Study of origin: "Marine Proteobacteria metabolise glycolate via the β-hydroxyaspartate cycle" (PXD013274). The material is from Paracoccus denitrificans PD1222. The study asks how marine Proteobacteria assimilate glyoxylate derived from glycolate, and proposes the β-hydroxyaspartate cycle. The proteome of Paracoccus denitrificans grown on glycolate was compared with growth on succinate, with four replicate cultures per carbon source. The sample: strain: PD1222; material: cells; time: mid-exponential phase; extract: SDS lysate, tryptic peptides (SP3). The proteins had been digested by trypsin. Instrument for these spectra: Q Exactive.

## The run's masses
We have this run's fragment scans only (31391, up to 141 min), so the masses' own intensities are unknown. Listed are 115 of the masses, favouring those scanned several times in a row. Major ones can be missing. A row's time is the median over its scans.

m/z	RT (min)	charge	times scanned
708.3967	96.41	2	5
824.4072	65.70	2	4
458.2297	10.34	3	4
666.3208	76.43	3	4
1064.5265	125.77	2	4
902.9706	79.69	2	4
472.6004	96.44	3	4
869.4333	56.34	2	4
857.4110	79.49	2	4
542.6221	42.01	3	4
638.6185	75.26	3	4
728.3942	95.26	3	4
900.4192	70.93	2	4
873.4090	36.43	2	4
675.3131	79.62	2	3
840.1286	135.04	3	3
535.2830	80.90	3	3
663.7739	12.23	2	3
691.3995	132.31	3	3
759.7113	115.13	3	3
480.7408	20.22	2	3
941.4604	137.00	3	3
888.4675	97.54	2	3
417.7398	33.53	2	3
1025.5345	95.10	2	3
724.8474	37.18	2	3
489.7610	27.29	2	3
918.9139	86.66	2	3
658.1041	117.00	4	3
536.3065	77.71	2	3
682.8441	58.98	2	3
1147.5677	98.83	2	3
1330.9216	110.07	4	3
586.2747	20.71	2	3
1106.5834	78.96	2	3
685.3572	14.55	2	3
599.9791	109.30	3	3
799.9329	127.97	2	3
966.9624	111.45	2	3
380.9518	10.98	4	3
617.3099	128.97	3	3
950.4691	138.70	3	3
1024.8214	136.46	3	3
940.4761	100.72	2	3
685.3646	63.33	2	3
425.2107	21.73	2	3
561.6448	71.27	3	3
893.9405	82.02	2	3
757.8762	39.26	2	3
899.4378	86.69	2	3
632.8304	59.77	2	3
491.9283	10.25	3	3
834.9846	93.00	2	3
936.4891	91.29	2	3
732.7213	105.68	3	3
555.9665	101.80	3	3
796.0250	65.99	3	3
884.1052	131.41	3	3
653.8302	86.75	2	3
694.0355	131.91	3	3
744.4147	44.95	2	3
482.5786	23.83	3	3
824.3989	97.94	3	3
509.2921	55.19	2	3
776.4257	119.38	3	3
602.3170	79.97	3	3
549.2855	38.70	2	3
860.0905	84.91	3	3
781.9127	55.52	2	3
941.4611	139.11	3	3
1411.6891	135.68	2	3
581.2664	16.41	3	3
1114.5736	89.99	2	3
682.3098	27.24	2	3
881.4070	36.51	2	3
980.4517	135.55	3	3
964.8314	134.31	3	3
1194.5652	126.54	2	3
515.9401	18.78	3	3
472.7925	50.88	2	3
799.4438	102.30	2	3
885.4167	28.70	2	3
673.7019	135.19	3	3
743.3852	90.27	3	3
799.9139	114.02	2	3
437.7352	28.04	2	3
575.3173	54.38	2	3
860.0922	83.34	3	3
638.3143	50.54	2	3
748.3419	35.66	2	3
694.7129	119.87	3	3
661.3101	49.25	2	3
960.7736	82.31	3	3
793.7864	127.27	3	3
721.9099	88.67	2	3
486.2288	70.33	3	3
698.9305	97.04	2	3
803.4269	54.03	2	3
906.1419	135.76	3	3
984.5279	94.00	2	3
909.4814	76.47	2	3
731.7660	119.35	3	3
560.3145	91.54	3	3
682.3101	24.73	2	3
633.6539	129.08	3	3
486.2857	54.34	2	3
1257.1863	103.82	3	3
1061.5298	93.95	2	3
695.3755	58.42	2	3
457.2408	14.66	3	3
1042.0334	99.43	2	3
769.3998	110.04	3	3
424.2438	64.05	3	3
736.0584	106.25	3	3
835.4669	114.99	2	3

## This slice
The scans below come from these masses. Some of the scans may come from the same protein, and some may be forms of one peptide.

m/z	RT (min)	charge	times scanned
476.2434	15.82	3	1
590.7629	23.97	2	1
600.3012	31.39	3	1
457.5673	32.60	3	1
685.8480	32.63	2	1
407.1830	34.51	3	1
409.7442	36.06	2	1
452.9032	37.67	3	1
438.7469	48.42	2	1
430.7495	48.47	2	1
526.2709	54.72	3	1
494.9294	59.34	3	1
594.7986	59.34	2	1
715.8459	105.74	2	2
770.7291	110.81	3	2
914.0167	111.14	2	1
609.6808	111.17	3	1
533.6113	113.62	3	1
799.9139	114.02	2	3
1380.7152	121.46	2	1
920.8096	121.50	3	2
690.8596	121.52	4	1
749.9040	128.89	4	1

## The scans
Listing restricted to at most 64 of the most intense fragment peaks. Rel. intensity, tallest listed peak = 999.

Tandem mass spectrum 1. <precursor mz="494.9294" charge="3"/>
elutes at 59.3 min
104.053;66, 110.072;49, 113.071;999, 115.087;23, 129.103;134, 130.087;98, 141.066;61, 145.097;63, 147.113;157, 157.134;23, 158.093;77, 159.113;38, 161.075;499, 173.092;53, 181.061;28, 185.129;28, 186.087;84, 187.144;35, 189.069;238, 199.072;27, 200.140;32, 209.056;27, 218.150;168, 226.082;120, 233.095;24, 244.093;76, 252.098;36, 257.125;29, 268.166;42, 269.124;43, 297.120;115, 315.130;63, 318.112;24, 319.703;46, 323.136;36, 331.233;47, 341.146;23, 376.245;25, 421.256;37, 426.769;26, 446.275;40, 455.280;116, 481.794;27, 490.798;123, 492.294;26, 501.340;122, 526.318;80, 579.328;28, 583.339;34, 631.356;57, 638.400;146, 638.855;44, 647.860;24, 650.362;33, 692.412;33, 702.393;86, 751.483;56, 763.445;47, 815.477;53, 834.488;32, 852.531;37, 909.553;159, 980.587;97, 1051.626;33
Peak assignments: 147.113 y1, 218.150 y2, 331.233 y3, 501.340 y5, 638.400 y6, 319.703 y6++, 751.483 y7, 376.245 y7++, 852.531 y8, 426.769 y8++, 909.553 y9, 455.280 y9++, 980.587 y10, 490.798 y10++, 1051.626 y11, 526.318 y11++, 583.339 y12++, 647.860 y13++, 189.069 b2, 318.112 b3, 129.103 y1-H2O, 130.087 y1-NH3, 200.140 y2-H2O, 446.275 y9-H2O++, 481.794 y10-H2O++, 638.855 y13-H2O++, 161.075 a2, 157.134 IA-CO internal, 158.093 NA-CO internal, 185.129 IA internal, 186.087 NA internal, 226.082 EN-H2O internal, 244.093 EN internal, 257.125 NAA internal, 297.120 ENA-H2O internal, 315.130 ENA internal, 421.256 LHGL internal, 104.053 imm M, 110.072 imm H
Top hit: GMENAAGTLHGLIAK
Certainty: firm, 99%
From: Aconitase (Pden_4567, A1BAT6)

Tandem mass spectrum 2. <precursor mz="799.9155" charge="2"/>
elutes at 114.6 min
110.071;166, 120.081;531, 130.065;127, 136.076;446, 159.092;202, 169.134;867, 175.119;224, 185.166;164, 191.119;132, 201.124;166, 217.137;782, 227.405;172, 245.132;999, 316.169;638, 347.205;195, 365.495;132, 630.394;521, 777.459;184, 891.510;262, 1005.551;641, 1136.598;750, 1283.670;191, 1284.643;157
Peak assignments: 175.119 y1, 347.205 y3, 630.394 y6, 777.459 y7, 891.510 y8, 1005.551 y9, 1136.598 y10, 1283.670 y11, 245.132 b2, 316.169 b3, 217.137 a2, 120.081 imm F
Top hit: LMAFMNNFGLITAR
Certainty: firm, 99%
From: Aconitase (Pden_4567, A1BAT6)

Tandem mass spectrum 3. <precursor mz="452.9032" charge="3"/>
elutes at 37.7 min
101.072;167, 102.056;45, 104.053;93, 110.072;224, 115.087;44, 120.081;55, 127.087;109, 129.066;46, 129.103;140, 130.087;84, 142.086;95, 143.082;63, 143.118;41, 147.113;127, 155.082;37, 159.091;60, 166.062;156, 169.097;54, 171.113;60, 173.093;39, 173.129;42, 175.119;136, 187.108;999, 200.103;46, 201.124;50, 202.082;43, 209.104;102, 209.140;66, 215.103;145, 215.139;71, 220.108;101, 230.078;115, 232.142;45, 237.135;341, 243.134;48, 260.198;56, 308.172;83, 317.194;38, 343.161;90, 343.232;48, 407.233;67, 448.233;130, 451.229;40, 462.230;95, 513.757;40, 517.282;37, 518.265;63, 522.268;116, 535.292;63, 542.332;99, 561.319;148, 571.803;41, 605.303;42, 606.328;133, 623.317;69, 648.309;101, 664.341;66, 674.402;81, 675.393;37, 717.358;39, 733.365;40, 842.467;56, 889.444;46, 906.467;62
Peak assignments: 147.113 y1, 260.198 y2, 407.233 y3, 535.292 y4, 606.328 y5, 906.467 y8, 571.803 y10++, 215.103 b2, 451.229 b4, 522.268 b5, 623.317 b6, 129.103 y1-H2O, 130.087 y1-NH3, 343.232 y3-CH4SO, 517.282 y4-H2O, 518.265 y4-NH3, 542.332 y5-CH4SO, 717.358 y6-NH3, 889.444 y8-NH3, 513.757 y9-NH3++, 605.303 b6-H2O, 733.365 b7-H2O, 187.108 a2, 155.082 AT-H2O internal, 173.093 AT internal, 200.103 QA internal, 209.104 HA internal, 209.140 VH-CO internal, 237.135 VH internal, 308.172 VHA internal, 101.072 imm Q, 104.053 imm M, 110.072 imm H
Top hit: DVVHATQAQM[Oxidation]LK
Certainty: firm, 99%
From: Aconitase (Pden_4567, A1BAT6)

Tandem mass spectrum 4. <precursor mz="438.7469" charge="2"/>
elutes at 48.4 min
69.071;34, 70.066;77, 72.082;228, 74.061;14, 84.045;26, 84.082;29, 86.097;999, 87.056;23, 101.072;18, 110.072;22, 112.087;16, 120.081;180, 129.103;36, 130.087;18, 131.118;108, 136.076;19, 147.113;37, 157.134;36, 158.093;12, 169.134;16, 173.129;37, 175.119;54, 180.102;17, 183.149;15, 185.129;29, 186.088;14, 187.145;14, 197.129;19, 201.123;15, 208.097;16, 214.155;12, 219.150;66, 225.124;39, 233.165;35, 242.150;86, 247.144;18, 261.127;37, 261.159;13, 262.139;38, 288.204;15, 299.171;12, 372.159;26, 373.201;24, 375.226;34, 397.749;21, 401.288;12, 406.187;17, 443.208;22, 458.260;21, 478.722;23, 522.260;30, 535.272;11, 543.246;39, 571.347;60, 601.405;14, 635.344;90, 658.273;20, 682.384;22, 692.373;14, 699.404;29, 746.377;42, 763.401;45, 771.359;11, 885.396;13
Peak assignments: 147.113 y1, 262.139 y2, 375.226 y3, 522.260 y4, 635.344 y5, 763.401 y6, 242.150 b2, 129.103 y1-H2O, 130.087 y1-NH3, 458.260 y4-CH4SO, 571.347 y5-CH4SO, 699.404 y6-CH4SO, 746.377 y6-NH3, 373.201 y6-H2O++, 225.124 b2-NH3, 214.155 a2, 261.127 IM[Oxidation] internal, 84.045 imm Q-NH3, 84.082 imm K-NH3, 86.097 imm L/I, 101.072 imm Q
Top hit: IQIM[Oxidation]IDK
Certainty: firm, 99%
From: Aconitase (Pden_4567, A1BAT6)

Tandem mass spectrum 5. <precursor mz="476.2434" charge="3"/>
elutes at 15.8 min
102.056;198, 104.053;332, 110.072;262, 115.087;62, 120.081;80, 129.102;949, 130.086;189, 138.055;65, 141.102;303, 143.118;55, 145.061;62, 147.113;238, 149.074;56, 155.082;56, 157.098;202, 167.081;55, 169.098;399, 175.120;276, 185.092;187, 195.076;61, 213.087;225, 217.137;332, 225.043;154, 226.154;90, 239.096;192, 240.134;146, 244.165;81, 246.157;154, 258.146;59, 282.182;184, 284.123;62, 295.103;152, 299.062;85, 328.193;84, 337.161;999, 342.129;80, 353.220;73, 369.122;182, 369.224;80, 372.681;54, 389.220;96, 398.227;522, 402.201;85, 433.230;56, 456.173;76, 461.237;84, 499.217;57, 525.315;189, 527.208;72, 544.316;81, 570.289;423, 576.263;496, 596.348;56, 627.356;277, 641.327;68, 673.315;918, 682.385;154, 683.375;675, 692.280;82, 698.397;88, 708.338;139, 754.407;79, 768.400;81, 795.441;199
Peak assignments: 147.113 y1, 461.237 y4, 576.263 y5, 673.315 y6, 337.161 y6++, 372.681 y7++, 145.061 b2, 402.201 b4, 570.289 b6, 683.375 b7, 754.407 b8, 129.102 y1-H2O, 130.086 y1-NH3, 282.182 PAL internal, 284.123 APD internal, 342.129 PDE internal, 353.220 PALA internal, 456.173 PDEN internal, 527.208 PDENA internal, 102.056 imm E
Top hit: SGEKPALAPDENAK
Certainty: firm, 99%
From: Aconitase (Pden_4567, A1BAT6)

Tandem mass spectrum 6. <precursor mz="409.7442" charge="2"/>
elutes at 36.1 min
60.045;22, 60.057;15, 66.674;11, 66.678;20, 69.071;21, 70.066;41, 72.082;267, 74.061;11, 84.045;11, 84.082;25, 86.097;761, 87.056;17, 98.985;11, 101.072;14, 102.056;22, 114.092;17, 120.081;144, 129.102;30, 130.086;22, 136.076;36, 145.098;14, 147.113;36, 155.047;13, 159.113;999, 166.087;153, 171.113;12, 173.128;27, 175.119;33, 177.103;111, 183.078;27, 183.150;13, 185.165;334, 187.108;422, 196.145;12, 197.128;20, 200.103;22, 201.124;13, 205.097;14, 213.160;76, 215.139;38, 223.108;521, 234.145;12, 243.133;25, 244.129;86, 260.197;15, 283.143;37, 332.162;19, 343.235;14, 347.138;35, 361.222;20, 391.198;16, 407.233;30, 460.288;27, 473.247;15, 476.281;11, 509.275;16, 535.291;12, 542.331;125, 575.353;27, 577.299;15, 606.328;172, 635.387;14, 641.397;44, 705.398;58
Peak assignments: 147.113 y1, 260.197 y2, 407.233 y3, 535.291 y4, 606.328 y5, 705.398 y6, 213.160 b2, 129.102 y1-H2O, 130.086 y1-NH3, 343.235 y3-CH4SO, 542.331 y5-CH4SO, 641.397 y6-CH4SO, 185.165 a2, 347.138 AQM[Oxidation] internal, 72.082 imm V, 84.045 imm Q-NH3, 84.082 imm K-NH3, 86.097 imm L/I, 101.072 imm Q
Top hit: IVAQM[Oxidation]LK
Certainty: firm, 99%
From: Aconitase (Pden_4567, A1BAT6)

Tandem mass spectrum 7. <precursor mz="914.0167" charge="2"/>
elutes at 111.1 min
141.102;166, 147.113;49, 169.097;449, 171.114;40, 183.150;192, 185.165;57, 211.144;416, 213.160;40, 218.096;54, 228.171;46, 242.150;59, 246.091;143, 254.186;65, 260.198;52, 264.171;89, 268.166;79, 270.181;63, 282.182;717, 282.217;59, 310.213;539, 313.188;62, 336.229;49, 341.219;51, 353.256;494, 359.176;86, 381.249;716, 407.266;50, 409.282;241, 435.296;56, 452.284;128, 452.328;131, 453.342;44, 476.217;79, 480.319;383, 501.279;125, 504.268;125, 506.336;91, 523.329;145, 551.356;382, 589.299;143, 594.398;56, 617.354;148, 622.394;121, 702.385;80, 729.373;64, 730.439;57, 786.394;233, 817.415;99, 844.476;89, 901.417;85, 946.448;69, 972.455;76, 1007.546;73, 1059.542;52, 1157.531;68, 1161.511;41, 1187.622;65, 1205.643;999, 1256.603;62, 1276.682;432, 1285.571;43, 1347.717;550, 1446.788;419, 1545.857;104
Peak assignments: 147.113 y1, 260.198 y2, 504.268 y4, 617.354 y5, 730.439 y6, 844.476 y7, 1007.546 y8, 1205.643 y10, 1276.682 y11, 1347.717 y12, 1446.788 y13, 1545.857 y14, 169.097 b2, 282.182 b3, 381.249 b4, 480.319 b5, 551.356 b6, 622.394 b7, 264.171 b3-H2O, 141.102 a2, 254.186 a3, 353.256 a4, 452.328 a5, 594.398 a7, 171.114 VA internal, 183.150 PL-CO internal, 185.165 LV-CO internal, 211.144 PL internal, 213.160 LV internal, 242.150 VAA internal, 270.181 VVA internal, 310.213 PLV internal, 341.219 NII internal, 409.282 PLVV internal, 476.217 PTYN internal, 589.299 PTYNI internal, 702.385 PTYNII internal
Top hit: APLVVAAPTYNIIDELK
Certainty: firm, 99%
From: Aconitase (Pden_4567, A1BAT6)
Further peaks fit a co-eluting peptide: NMITGAAQMDGAILVVNAADGPMPQTR (3+, m/z 914.78): 246.091 b2, 359.176 b3, 501.279 y4, 729.373 y6, 786.394 y7, 901.417 y8, 972.455 y9, 1161.511 b12, 1256.603 y12

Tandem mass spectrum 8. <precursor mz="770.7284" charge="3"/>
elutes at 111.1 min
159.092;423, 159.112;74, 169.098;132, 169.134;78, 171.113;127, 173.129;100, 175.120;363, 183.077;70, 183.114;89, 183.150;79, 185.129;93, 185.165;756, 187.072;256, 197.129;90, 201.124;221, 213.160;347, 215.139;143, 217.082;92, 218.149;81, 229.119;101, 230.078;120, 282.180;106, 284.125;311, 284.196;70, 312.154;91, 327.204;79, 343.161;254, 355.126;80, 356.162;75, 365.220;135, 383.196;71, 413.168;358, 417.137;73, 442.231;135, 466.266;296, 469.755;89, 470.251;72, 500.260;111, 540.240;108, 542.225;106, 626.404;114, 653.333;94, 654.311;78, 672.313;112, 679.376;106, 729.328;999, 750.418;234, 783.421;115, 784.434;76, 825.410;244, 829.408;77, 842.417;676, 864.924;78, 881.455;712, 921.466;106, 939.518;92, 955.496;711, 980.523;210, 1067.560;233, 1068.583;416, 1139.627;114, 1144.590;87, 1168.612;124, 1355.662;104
Peak assignments: 175.120 y1, 500.260 y4, 672.313 y6, 729.328 y7, 842.417 y8, 955.496 y9, 1068.583 y10, 1139.627 y11, 213.160 b2, 327.204 b3, 442.231 b4, 356.162 y7-H2O++, 185.165 a2, 171.113 IG internal, 173.129 TV-CO internal, 183.114 TV-H2O internal, 185.129 AI internal, 197.129 IT-H2O internal, 201.124 TV internal, 215.139 IT internal, 229.119 DI internal, 230.078 ND internal, 284.196 IIG internal, 343.161 LND internal, 159.092 imm W
Top hit: VLNDITVDDWAIIIGGDSHTR
Certainty: firm, 99%
From: Aconitase (Pden_4567, A1BAT6)
Further peaks fit a co-eluting peptide: QADGSVIATLGETSVMANVTFAK (3+, m/z 770.73): 218.149 y2, 365.220 y3, 466.266 y4, 679.376 y6, 750.418 y7, 881.455 y8, 980.523 y9, 1067.560 y10, 1168.612 y11

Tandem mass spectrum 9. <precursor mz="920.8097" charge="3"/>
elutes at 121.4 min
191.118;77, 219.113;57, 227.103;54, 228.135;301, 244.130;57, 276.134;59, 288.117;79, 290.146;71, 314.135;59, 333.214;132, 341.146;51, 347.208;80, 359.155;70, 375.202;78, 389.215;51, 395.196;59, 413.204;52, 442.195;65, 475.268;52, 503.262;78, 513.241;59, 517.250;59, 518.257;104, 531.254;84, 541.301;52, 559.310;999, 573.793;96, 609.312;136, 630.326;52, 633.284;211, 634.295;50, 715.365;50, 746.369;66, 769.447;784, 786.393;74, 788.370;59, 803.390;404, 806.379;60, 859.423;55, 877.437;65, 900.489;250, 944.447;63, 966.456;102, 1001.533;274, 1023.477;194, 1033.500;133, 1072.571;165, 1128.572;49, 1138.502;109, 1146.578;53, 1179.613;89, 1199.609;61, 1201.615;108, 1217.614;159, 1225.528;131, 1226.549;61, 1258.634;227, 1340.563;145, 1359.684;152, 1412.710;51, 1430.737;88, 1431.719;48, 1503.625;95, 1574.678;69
Peak assignments: 333.214 y3, 559.310 y5, 769.447 y7, 900.489 y8, 1001.533 y9, 1072.571 y10, 1201.615 y11, 1258.634 y12, 1359.684 y13, 228.135 b3, 375.202 b4, 503.262 b6, 1033.500 b12, 1146.578 b13, 1217.614 b14, 541.301 y5-H2O, 1412.710 y14-H2O, 944.447 b11-H2O, 1128.572 b13-H2O, 1199.609 b14-H2O, 347.208 a4, 475.268 a6, 191.118 AF-CO internal, 219.113 AF internal, 227.103 PE internal, 276.134 AFG internal, 288.117 TGE internal, 314.135 PES internal, 359.155 ATGE internal, 413.204 PESV internal
Top hit: GVAFGADSGTVALALATGEATMPIPESVK
Certainty: firm, 99%
From: Aconitase (Pden_4567, A1BAT6)

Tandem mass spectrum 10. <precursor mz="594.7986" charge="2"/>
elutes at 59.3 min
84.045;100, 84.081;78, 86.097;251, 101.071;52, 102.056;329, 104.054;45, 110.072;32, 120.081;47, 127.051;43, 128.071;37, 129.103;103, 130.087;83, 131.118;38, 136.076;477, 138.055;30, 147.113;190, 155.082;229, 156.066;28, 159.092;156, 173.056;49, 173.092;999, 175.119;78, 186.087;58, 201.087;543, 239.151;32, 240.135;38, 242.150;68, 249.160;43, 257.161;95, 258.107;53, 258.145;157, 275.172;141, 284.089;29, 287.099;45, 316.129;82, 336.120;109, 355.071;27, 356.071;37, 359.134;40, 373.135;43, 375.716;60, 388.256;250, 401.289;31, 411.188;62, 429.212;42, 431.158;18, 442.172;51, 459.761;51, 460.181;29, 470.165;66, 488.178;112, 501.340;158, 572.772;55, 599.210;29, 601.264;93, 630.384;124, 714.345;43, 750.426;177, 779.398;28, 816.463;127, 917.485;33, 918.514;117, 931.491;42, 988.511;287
Peak assignments: 147.113 y1, 275.172 y2, 388.256 y3, 501.340 y4, 630.384 y5, 816.463 y6, 931.491 y7, 988.511 y8, 201.087 b2, 258.107 b3, 373.135 b4, 129.103 y1-H2O, 130.087 y1-NH3, 257.161 y2-H2O, 258.145 y2-NH3, 173.092 a2, 242.150 LQ internal, 316.129 WE internal, 359.134 GDW internal, 429.212 WEI internal, 431.158 DWE internal, 488.178 EGDW internal, 84.045 imm E-H2O, 84.081 imm K-NH3, 86.097 imm L/I, 101.071 imm Q, 102.056 imm E, 159.092 imm W
Top hit: AEGDWEILQK
Certainty: firm, 99%
From: Aconitase (Pden_4567, A1BAT6)
Further peaks fit a co-eluting peptide: GDYIMDGNPAPHDILR (3+, m/z 595.29): 173.056 b2, 175.119 y1, 336.120 b3, 401.289 y3, 750.426 y6, 918.514 y8

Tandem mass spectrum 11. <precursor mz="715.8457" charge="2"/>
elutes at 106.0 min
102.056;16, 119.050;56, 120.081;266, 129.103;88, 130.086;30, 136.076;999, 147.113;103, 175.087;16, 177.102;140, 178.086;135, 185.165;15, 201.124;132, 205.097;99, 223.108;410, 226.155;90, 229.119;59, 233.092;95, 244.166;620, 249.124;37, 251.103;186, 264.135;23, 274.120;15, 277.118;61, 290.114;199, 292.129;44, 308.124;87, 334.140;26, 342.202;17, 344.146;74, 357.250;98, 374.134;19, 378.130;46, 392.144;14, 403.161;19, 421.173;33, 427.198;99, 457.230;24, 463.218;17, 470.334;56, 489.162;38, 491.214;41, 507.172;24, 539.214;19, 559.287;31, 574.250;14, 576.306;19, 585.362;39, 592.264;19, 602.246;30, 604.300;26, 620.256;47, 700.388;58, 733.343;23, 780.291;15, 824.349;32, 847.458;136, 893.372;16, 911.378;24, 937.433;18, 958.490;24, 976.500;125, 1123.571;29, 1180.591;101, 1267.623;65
Peak assignments: 147.113 y1, 244.166 y2, 357.250 y3, 470.334 y4, 585.362 y5, 700.388 y6, 847.458 y7, 976.500 y8, 1123.571 y9, 1180.591 y10, 1267.623 y11, 251.103 b2, 308.124 b3, 129.103 y1-H2O, 130.086 y1-NH3, 226.155 y2-H2O, 958.490 y8-H2O, 233.092 b2-H2O, 290.114 b3-H2O, 223.108 a2, 177.102 GF-CO internal, 201.124 DL-CO internal, 205.097 GF internal, 229.119 DL internal, 249.124 FE-CO internal, 274.120 SGF-H2O internal, 277.118 FE internal, 292.129 SGF internal, 334.140 GFE internal, 342.202 DLL internal, 344.146 DDL internal, 374.134 EFD-H2O internal, 378.130 FDD internal, 392.144 EFD internal, 421.173 SGFE internal, 457.230 DDLL internal, 491.214 FDDL internal, 507.172 EFDD internal, 539.214 FEFD internal, 102.056 imm E, 120.081 imm F, 136.076 imm Y
Top hit: YSGFEFDDLLPK
Certainty: firm, 99%
From: Aconitase (Pden_4567, A1BAT6)

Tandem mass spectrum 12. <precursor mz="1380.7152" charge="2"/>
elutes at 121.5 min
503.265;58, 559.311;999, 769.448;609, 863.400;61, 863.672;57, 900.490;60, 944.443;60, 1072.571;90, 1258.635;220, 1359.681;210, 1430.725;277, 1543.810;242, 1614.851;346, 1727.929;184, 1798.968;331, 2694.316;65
Same neutral mass as scan 9, at another charge and at about the same time. The peaks in common include scan 9's b6, y5, y7, y8, y10, y12 and y13.
Peak assignments: 559.311 y5, 769.448 y7, 900.490 y8, 1072.571 y10, 1258.635 y12, 1359.681 y13, 1430.725 y14, 1543.810 y15, 1614.851 y16, 1727.929 y17, 1798.968 y18, 503.265 b6, 863.400 b10, 944.443 b11-H2O
Top hit: GVAFGADSGTVALALATGEATMPIPESVK
Certainty: good, 90%
From: Aconitase (Pden_4567, A1BAT6)

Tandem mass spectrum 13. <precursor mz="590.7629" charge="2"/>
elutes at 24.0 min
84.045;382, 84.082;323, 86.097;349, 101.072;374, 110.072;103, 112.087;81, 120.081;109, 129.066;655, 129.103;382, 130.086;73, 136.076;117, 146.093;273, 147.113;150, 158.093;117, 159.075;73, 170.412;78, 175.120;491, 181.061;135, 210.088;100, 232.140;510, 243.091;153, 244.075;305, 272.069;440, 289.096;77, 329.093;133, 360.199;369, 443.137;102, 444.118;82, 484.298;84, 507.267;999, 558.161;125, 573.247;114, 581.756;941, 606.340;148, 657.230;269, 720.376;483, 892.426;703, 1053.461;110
Peak assignments: 175.120 y1, 232.140 y2, 360.199 y3, 507.267 y4, 606.340 y5, 720.376 y6, 892.426 y8, 289.096 b2, 158.093 y1-NH3, 272.069 b2-NH3, 329.093 b3-NH3, 443.137 b4-H2O, 444.118 b4-NH3, 558.161 b5-NH3, 657.230 b6-NH3, 101.072 a1, 581.756 precursor-H2O++, 84.045 imm Q-NH3, 112.087 imm R-NH3, 120.081 imm F
Top hit: QC[Carbamidomethyl]GDNVFQGR
Certainty: firm, 99%
From: Aconitase (Pden_4567, A1BAT6)

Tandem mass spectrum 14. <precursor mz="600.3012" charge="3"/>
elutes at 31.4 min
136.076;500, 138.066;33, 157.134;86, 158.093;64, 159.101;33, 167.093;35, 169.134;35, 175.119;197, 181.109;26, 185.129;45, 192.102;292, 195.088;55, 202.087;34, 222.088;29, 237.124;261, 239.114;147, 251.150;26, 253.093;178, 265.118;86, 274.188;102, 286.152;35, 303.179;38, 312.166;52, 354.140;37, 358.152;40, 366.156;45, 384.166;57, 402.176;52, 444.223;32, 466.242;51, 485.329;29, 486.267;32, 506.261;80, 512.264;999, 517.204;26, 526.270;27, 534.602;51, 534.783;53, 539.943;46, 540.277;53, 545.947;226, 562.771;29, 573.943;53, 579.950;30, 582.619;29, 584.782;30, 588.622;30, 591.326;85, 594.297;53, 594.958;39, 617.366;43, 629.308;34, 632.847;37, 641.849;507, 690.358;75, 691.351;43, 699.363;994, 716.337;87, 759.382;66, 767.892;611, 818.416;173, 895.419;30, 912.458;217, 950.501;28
Peak assignments: 175.119 y1, 303.179 y3, 466.242 y4, 629.308 y5, 716.337 y6, 912.458 y8, 534.783 y9++, 591.326 y10++, 641.849 y11++, 699.363 y12++, 767.892 y13++, 512.264 y13+++, 818.416 y14++, 545.947 y14+++, 265.118 b2, 402.176 b3, 517.204 b4, 444.223 b7++, 158.093 y1-NH3, 286.152 y3-NH3, 526.270 y9-NH3++, 632.847 y11-H2O++, 690.358 y12-H2O++, 759.382 y13-NH3++, 384.166 b3-H2O, 237.124 a2, 594.297 precursor-H2O+++, 239.114 TH internal, 253.093 HD internal, 354.140 THD internal, 486.267 DTIR internal, 136.076 imm Y
Top hit: YTHDTIRPVSYYGAR
Certainty: firm, 99%
From: Aconitase (Pden_4567, A1BAT6)

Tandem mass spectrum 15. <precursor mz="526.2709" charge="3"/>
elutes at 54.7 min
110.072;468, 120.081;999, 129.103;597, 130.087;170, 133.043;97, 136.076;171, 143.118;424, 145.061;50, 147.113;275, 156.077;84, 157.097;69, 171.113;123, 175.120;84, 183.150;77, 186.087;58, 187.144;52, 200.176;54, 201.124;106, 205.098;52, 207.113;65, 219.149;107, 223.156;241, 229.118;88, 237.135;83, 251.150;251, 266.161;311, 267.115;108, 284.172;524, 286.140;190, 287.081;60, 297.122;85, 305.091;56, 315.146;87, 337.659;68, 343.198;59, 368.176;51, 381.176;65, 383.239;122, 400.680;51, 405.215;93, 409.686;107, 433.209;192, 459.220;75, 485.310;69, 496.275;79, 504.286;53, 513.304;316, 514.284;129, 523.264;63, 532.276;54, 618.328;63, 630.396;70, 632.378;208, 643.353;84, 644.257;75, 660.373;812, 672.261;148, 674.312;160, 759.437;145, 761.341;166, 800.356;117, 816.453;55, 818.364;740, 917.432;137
Peak assignments: 147.113 y1, 284.172 y2, 383.239 y3, 514.284 y4, 674.312 y5, 337.659 y5++, 761.341 y6, 381.176 y6++, 818.364 y7, 409.686 y7++, 917.432 y8, 459.220 y8++, 343.198 b3, 513.304 b5, 660.373 b6, 759.437 b7, 816.453 b8, 129.103 y1-H2O, 130.087 y1-NH3, 266.161 y2-H2O, 800.356 y7-H2O, 400.680 y7-H2O++, 496.275 b5-NH3, 643.353 b6-NH3, 523.264 b10-H2O++, 200.176 a2, 485.310 a5, 632.378 a6, 143.118 LG-CO internal, 145.061 GS internal, 157.097 VG internal, 171.113 LG internal, 201.124 DL-CO internal, 205.098 GF internal, 229.118 DL internal, 237.135 VH internal, 286.140 DLG internal, 287.081 GSC[Carbamidomethyl]-H2O internal, 305.091 GSC[Carbamidomethyl] internal, 368.176 MVH internal, 433.209 DLGF internal, 110.072 imm H, 120.081 imm F, 133.043 imm C(cam)
Top hit: KVDLGFVGSC[Carbamidomethyl]MVHK
Certainty: firm, 99%
From: Aconitase (Pden_4567, A1BAT6)

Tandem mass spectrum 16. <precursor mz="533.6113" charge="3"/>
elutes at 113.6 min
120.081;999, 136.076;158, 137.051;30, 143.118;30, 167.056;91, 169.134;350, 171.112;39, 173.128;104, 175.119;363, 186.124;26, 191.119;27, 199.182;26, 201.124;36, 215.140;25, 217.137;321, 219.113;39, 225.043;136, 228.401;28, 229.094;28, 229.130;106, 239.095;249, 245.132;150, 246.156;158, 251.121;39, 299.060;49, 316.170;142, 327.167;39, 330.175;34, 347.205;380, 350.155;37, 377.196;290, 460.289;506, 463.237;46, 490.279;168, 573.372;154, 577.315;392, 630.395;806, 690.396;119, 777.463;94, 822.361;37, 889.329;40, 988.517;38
The same neutral mass as scan 2, in a different charge state. Shared peaks include that scan's b2, b3, y1, y3, y6 and y7.
Peak assignments: 175.119 y1, 246.156 y2, 347.205 y3, 460.289 y4, 573.372 y5, 630.395 y6, 777.463 y7, 245.132 b2, 316.170 b3, 463.237 b4, 822.361 b7, 229.130 y2-NH3, 330.175 y3-NH3, 988.517 y9-NH3, 217.137 a2, 143.118 GL-CO internal, 171.112 GL internal, 191.119 AF-CO internal, 215.140 IT internal, 219.113 AF internal, 229.094 NN internal, 350.155 MAF internal, 120.081 imm F
Top hit: LMAFMNNFGLITAR
Certainty: firm, 99%
From: Aconitase (Pden_4567, A1BAT6)

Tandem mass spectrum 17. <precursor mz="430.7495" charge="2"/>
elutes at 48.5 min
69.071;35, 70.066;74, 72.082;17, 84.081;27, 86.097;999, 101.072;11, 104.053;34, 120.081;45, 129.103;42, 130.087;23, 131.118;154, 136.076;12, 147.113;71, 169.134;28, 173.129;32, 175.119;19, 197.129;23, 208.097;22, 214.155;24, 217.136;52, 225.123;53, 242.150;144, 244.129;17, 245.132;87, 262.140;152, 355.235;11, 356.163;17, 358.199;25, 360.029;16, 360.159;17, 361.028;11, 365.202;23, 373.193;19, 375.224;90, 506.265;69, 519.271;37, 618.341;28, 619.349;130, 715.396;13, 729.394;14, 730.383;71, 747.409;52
Against scan 4, this peptide measures about 15.99 Da lighter. Recurring here: that scan's b2, y1, y2 and y3. Moved by the same mass: scan 4's y4 to 506.265, y5 to 619.349, y6 to 747.409.
Peak assignments: 147.113 y1, 262.140 y2, 375.224 y3, 506.265 y4, 619.349 y5, 747.409 y6, 242.150 b2, 355.235 b3, 129.103 y1-H2O, 130.087 y1-NH3, 244.129 y2-H2O, 358.199 y3-NH3, 729.394 y6-H2O, 730.383 y6-NH3, 365.202 y6-H2O++, 225.123 b2-NH3, 214.155 a2, 217.136 IM-CO internal, 245.132 IM internal, 360.159 MID internal, 373.193 QIM internal, 84.081 imm K-NH3, 86.097 imm L/I, 101.072 imm Q, 104.053 imm M
Top hit: IQIMIDK
Certainty: firm, 99%
From: Aconitase (Pden_4567, A1BAT6)

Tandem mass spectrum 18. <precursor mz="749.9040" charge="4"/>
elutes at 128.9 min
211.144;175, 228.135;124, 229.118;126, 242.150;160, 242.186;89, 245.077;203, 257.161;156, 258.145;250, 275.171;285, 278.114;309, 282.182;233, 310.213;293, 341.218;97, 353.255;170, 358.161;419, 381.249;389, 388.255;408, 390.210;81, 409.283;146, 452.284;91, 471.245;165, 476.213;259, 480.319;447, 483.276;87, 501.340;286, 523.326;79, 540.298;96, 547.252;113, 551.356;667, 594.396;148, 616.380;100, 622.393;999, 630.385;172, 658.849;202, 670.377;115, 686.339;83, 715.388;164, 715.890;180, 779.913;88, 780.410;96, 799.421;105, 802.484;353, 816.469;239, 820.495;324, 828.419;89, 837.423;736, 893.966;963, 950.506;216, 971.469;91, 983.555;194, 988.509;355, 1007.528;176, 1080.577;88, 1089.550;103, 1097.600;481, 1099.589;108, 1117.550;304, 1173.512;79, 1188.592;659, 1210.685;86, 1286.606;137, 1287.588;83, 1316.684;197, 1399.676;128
Relative to scan 7, this peptide measures about 1169.57 Da heavier. Recurring here: scan 7's b3, b4, b5, b6 and b7. Shifted by that mass: scan 7's y1 to 1316.684 (y11 here).
Peak assignments: 275.171 y2, 388.255 y3, 501.340 y4, 630.385 y5, 816.469 y6, 988.509 y8, 1117.550 y9, 1188.592 y10, 1316.684 y11, 658.849 y11++, 715.388 y12++, 779.913 y13++, 837.423 y14++, 893.966 y15++, 950.506 y16++, 1007.528 y17++, 282.182 b3, 381.249 b4, 480.319 b5, 551.356 b6, 622.393 b7, 820.495 b9, 983.555 b10, 1097.600 b11, 1210.685 b12, 257.161 y2-H2O, 258.145 y2-NH3, 828.419 y14-H2O++, 802.484 b9-H2O, 1080.577 b11-NH3, 353.255 a4, 594.396 a7, 211.144 PL internal, 228.135 NI internal, 229.118 ID internal, 242.150 LQ internal, 242.186 LK internal, 245.077 DE internal, 278.114 YN internal, 310.213 PLV internal, 341.218 NII internal, 358.161 IDE internal, 409.283 PLVV internal, 471.245 IIDE internal, 476.213 PTYN internal, 715.890 y12++ M+1, 780.410 y13++ M+1
Top hit: APLVVAAPTYNIIDELKAEGDWEILQK
Certainty: firm, 98%
From: Aconitase (Pden_4567, A1BAT6)

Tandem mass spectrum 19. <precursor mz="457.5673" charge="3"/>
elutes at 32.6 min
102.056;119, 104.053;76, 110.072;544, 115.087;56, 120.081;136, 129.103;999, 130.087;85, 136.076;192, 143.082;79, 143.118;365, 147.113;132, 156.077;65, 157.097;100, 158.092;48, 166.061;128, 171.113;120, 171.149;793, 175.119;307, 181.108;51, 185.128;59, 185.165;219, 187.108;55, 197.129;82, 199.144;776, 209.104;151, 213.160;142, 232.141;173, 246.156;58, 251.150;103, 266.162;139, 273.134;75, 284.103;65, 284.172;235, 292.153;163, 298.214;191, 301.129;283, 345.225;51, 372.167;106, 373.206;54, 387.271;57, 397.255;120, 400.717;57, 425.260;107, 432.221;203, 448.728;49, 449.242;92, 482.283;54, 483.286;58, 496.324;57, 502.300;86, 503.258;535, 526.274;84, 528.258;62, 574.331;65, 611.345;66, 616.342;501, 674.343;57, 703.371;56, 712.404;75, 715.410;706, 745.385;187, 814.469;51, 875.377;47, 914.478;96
Peak assignments: 147.113 y1, 284.172 y2, 397.255 y3, 496.324 y4, 611.345 y5, 712.404 y6, 914.478 y8, 526.274 y9++, 157.097 b2, 528.258 b5, 875.377 b8, 130.087 y1-NH3, 266.162 y2-H2O, 129.103 a2, 372.167 YHA internal, 104.053 imm M, 110.072 imm H, 136.076 imm Y
Top hit: GVYHAMTDVIHK
Certainty: firm, 99%
From: Aconitase (Pden_4567, A1BAT6)

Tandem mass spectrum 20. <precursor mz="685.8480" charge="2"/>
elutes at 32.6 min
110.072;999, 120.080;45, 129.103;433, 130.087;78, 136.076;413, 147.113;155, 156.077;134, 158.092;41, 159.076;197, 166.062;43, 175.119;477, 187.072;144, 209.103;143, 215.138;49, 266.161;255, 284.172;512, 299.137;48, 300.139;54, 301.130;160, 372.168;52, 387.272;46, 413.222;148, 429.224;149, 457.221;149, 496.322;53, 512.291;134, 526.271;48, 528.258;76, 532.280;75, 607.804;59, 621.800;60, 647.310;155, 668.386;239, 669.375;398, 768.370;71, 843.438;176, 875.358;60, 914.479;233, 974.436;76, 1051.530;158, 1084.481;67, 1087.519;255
The same neutral mass as scan 19, in a different charge state and at about the same time. The peaks in common include scan 19's b5, b8, y1, y2, y4, y8 and y9++.
Peak assignments: 147.113 y1, 284.172 y2, 496.322 y4, 843.438 y7, 914.479 y8, 1051.530 y9, 526.271 y9++, 607.804 y10++, 457.221 b4, 528.258 b5, 875.358 b8, 974.436 b9, 1087.519 b10, 130.087 y1-NH3, 266.161 y2-H2O, 413.222 y7-H2O++, 129.103 a2, 429.224 a4, 209.103 HA internal, 301.130 YH internal, 372.168 YHA internal, 110.072 imm H, 136.076 imm Y
Top hit: GVYHAMTDVIHK
Certainty: firm, 99%
From: Aconitase (Pden_4567, A1BAT6)

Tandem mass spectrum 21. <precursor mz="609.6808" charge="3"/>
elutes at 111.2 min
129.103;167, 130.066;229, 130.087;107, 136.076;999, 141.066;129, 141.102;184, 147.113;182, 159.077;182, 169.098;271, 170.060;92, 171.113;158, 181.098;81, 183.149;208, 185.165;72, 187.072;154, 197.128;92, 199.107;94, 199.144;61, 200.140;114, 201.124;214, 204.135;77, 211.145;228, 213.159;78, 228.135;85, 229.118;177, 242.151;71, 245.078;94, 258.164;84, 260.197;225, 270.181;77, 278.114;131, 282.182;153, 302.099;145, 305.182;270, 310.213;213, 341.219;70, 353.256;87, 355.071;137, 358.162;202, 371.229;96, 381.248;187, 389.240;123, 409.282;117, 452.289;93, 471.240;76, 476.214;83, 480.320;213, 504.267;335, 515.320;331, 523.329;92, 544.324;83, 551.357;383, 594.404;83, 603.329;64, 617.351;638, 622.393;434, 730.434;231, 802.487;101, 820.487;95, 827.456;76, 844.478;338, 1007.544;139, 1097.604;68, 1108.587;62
Same neutral mass as scan 7, at another charge and at about the same time. The peaks in common include that scan's b7, y1, y2, y4, y5, y6, y7 and y8.
Peak assignments: 147.113 y1, 260.197 y2, 389.240 y3, 504.267 y4, 617.351 y5, 730.434 y6, 844.478 y7, 1007.544 y8, 1108.587 y9, 603.329 y10++, 169.098 b2, 282.182 b3, 381.248 b4, 480.320 b5, 551.357 b6, 622.393 b7, 820.487 b9, 1097.604 b11, 129.103 y1-H2O, 130.087 y1-NH3, 371.229 y3-H2O, 827.456 y7-NH3, 802.487 b9-H2O, 141.102 a2, 353.256 a4, 171.113 VA internal, 181.098 PT-H2O internal, 183.149 PL-CO internal, 185.165 LV-CO internal, 199.107 PT internal, 199.144 VV internal, 200.140 NI-CO internal, 201.124 ID-CO internal, 211.145 PL internal, 213.159 LV internal, 228.135 NI internal, 229.118 ID internal, 242.151 VAA internal, 245.078 DE internal, 270.181 VVA internal, 278.114 YN internal, 310.213 PLV internal, 341.219 NII internal, 358.162 IDE internal, 409.282 PLVV internal, 476.214 PTYN internal, 136.076 imm Y
Top hit: APLVVAAPTYNIIDELK
Certainty: firm, 99%
From: Aconitase (Pden_4567, A1BAT6)

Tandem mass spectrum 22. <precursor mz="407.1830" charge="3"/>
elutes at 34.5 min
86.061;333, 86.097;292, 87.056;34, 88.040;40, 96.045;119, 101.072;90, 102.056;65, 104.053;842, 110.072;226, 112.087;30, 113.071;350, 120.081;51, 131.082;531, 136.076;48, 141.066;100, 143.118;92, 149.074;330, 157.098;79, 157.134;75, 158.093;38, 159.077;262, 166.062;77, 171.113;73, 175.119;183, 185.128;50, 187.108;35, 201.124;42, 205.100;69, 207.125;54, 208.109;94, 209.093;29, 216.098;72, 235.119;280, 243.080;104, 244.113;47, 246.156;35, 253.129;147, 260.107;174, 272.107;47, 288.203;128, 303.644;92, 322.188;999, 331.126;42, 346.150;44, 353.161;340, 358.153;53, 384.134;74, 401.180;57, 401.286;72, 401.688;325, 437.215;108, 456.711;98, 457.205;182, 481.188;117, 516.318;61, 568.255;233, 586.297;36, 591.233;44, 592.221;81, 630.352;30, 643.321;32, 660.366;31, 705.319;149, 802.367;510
Peak assignments: 175.119 y1, 322.188 y2, 437.215 y3, 568.255 y4, 705.319 y5, 353.161 y5++, 802.367 y6, 401.688 y6++, 159.077 b2, 158.093 y1-NH3, 456.711 y7-H2O++, 457.205 y7-NH3++, 141.066 b2-H2O, 272.107 b3-H2O, 131.082 a2, 401.180 precursor-H2O+++, 207.125 PH-CO internal, 235.119 PH internal, 260.107 MQ internal, 384.134 HMD internal, 481.188 PHMD internal, 88.040 imm D, 101.072 imm Q, 104.053 imm M, 110.072 imm H, 112.087 imm R-NH3, 120.081 imm F
Top hit: GTMQPHMDFR
Certainty: firm, 99%
From: Aconitase (Pden_4567, A1BAT6)
Further peaks fit a co-eluting peptide: NTDVEGSDIIR (3+, m/z 406.87): 216.098 b2, 288.203 y2, 331.126 b3, 401.286 y3, 516.318 y4, 660.366 y6

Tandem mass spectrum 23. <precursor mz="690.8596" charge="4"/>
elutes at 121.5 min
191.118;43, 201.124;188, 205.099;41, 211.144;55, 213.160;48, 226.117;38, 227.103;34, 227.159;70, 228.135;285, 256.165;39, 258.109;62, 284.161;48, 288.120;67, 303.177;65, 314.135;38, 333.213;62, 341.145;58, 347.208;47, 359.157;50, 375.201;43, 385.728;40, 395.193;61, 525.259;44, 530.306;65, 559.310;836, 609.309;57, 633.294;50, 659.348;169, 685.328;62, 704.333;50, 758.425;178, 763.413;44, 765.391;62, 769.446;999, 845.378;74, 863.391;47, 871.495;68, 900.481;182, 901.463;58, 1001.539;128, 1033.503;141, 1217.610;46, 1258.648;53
Same neutral mass as scan 9, in a different charge state and at about the same time. Shared peaks include scan 9's b12, b14, y3, y5, y7, y8, y9 and y12.
Peak assignments: 333.213 y3, 559.310 y5, 769.446 y7, 900.481 y8, 1001.539 y9, 1258.648 y12, 228.135 b3, 375.201 b4, 863.391 b10, 1033.503 b12, 1217.610 b14, 763.413 y15-H2O++, 845.378 b10-H2O, 347.208 a4, 201.124 TV internal, 205.099 FG internal, 211.144 PI internal, 227.103 PE internal, 256.165 ALA internal, 258.109 GEA internal, 288.120 TGE internal, 314.135 PES internal, 359.157 ATGE internal
Top hit: GVAFGADSGTVALALATGEATMPIPESVK
Certainty: good, 90%
From: Aconitase (Pden_4567, A1BAT6)

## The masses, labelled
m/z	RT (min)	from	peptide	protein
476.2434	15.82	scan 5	SGEKPALAPDENAK	Aconitase (A1BAT6)
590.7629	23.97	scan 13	QC[Carbamidomethyl]GDNVFQGR	Aconitase (A1BAT6)
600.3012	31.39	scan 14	YTHDTIRPVSYYGAR	Aconitase (A1BAT6)
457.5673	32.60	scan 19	GVYHAMTDVIHK	Aconitase (A1BAT6)
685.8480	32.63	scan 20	GVYHAMTDVIHK	Aconitase (A1BAT6)
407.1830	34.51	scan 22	GTMQPHMDFR	Aconitase (A1BAT6)
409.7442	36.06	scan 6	IVAQM[Oxidation]LK	Aconitase (A1BAT6)
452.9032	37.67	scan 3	DVVHATQAQM[Oxidation]LK	Aconitase (A1BAT6)
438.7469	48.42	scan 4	IQIM[Oxidation]IDK	Aconitase (A1BAT6)
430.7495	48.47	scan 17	IQIMIDK	Aconitase (A1BAT6)
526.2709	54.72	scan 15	KVDLGFVGSC[Carbamidomethyl]MVHK	Aconitase (A1BAT6)
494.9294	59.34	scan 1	GMENAAGTLHGLIAK	Aconitase (A1BAT6)
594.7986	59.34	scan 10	AEGDWEILQK	Aconitase (A1BAT6)
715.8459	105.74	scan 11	YSGFEFDDLLPK	Aconitase (A1BAT6)
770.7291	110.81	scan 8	VLNDITVDDWAIIIGGDSHTR	Aconitase (A1BAT6)
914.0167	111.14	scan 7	APLVVAAPTYNIIDELK	Aconitase (A1BAT6)
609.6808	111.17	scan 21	APLVVAAPTYNIIDELK	Aconitase (A1BAT6)
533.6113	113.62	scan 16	LMAFMNNFGLITAR	Aconitase (A1BAT6)
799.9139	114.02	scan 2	LMAFMNNFGLITAR	Aconitase (A1BAT6)
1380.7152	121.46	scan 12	GVAFGADSGTVALALATGEATMPIPESVK	Aconitase (A1BAT6)
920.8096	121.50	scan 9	GVAFGADSGTVALALATGEATMPIPESVK	Aconitase (A1BAT6)
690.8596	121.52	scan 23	GVAFGADSGTVALALATGEATMPIPESVK	Aconitase (A1BAT6)
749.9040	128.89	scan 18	APLVVAAPTYNIIDELKAEGDWEILQK	Aconitase (A1BAT6)

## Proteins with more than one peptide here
- Scans 1, 2, 3, 4, 5, 6, 7, 8, 9, 10, 11, 12, 13, 14, 15, 16, 17, 18, 19, 20, 21, 22 and 23: 17 peptides of Aconitase (Pden_4567, A1BAT6). These scans cover residues 491-504, 508-540, 544-572, 577-608, 657-678, 688-701, 732-746, 748-761, 766-772 and 785-823 of its 930 residues.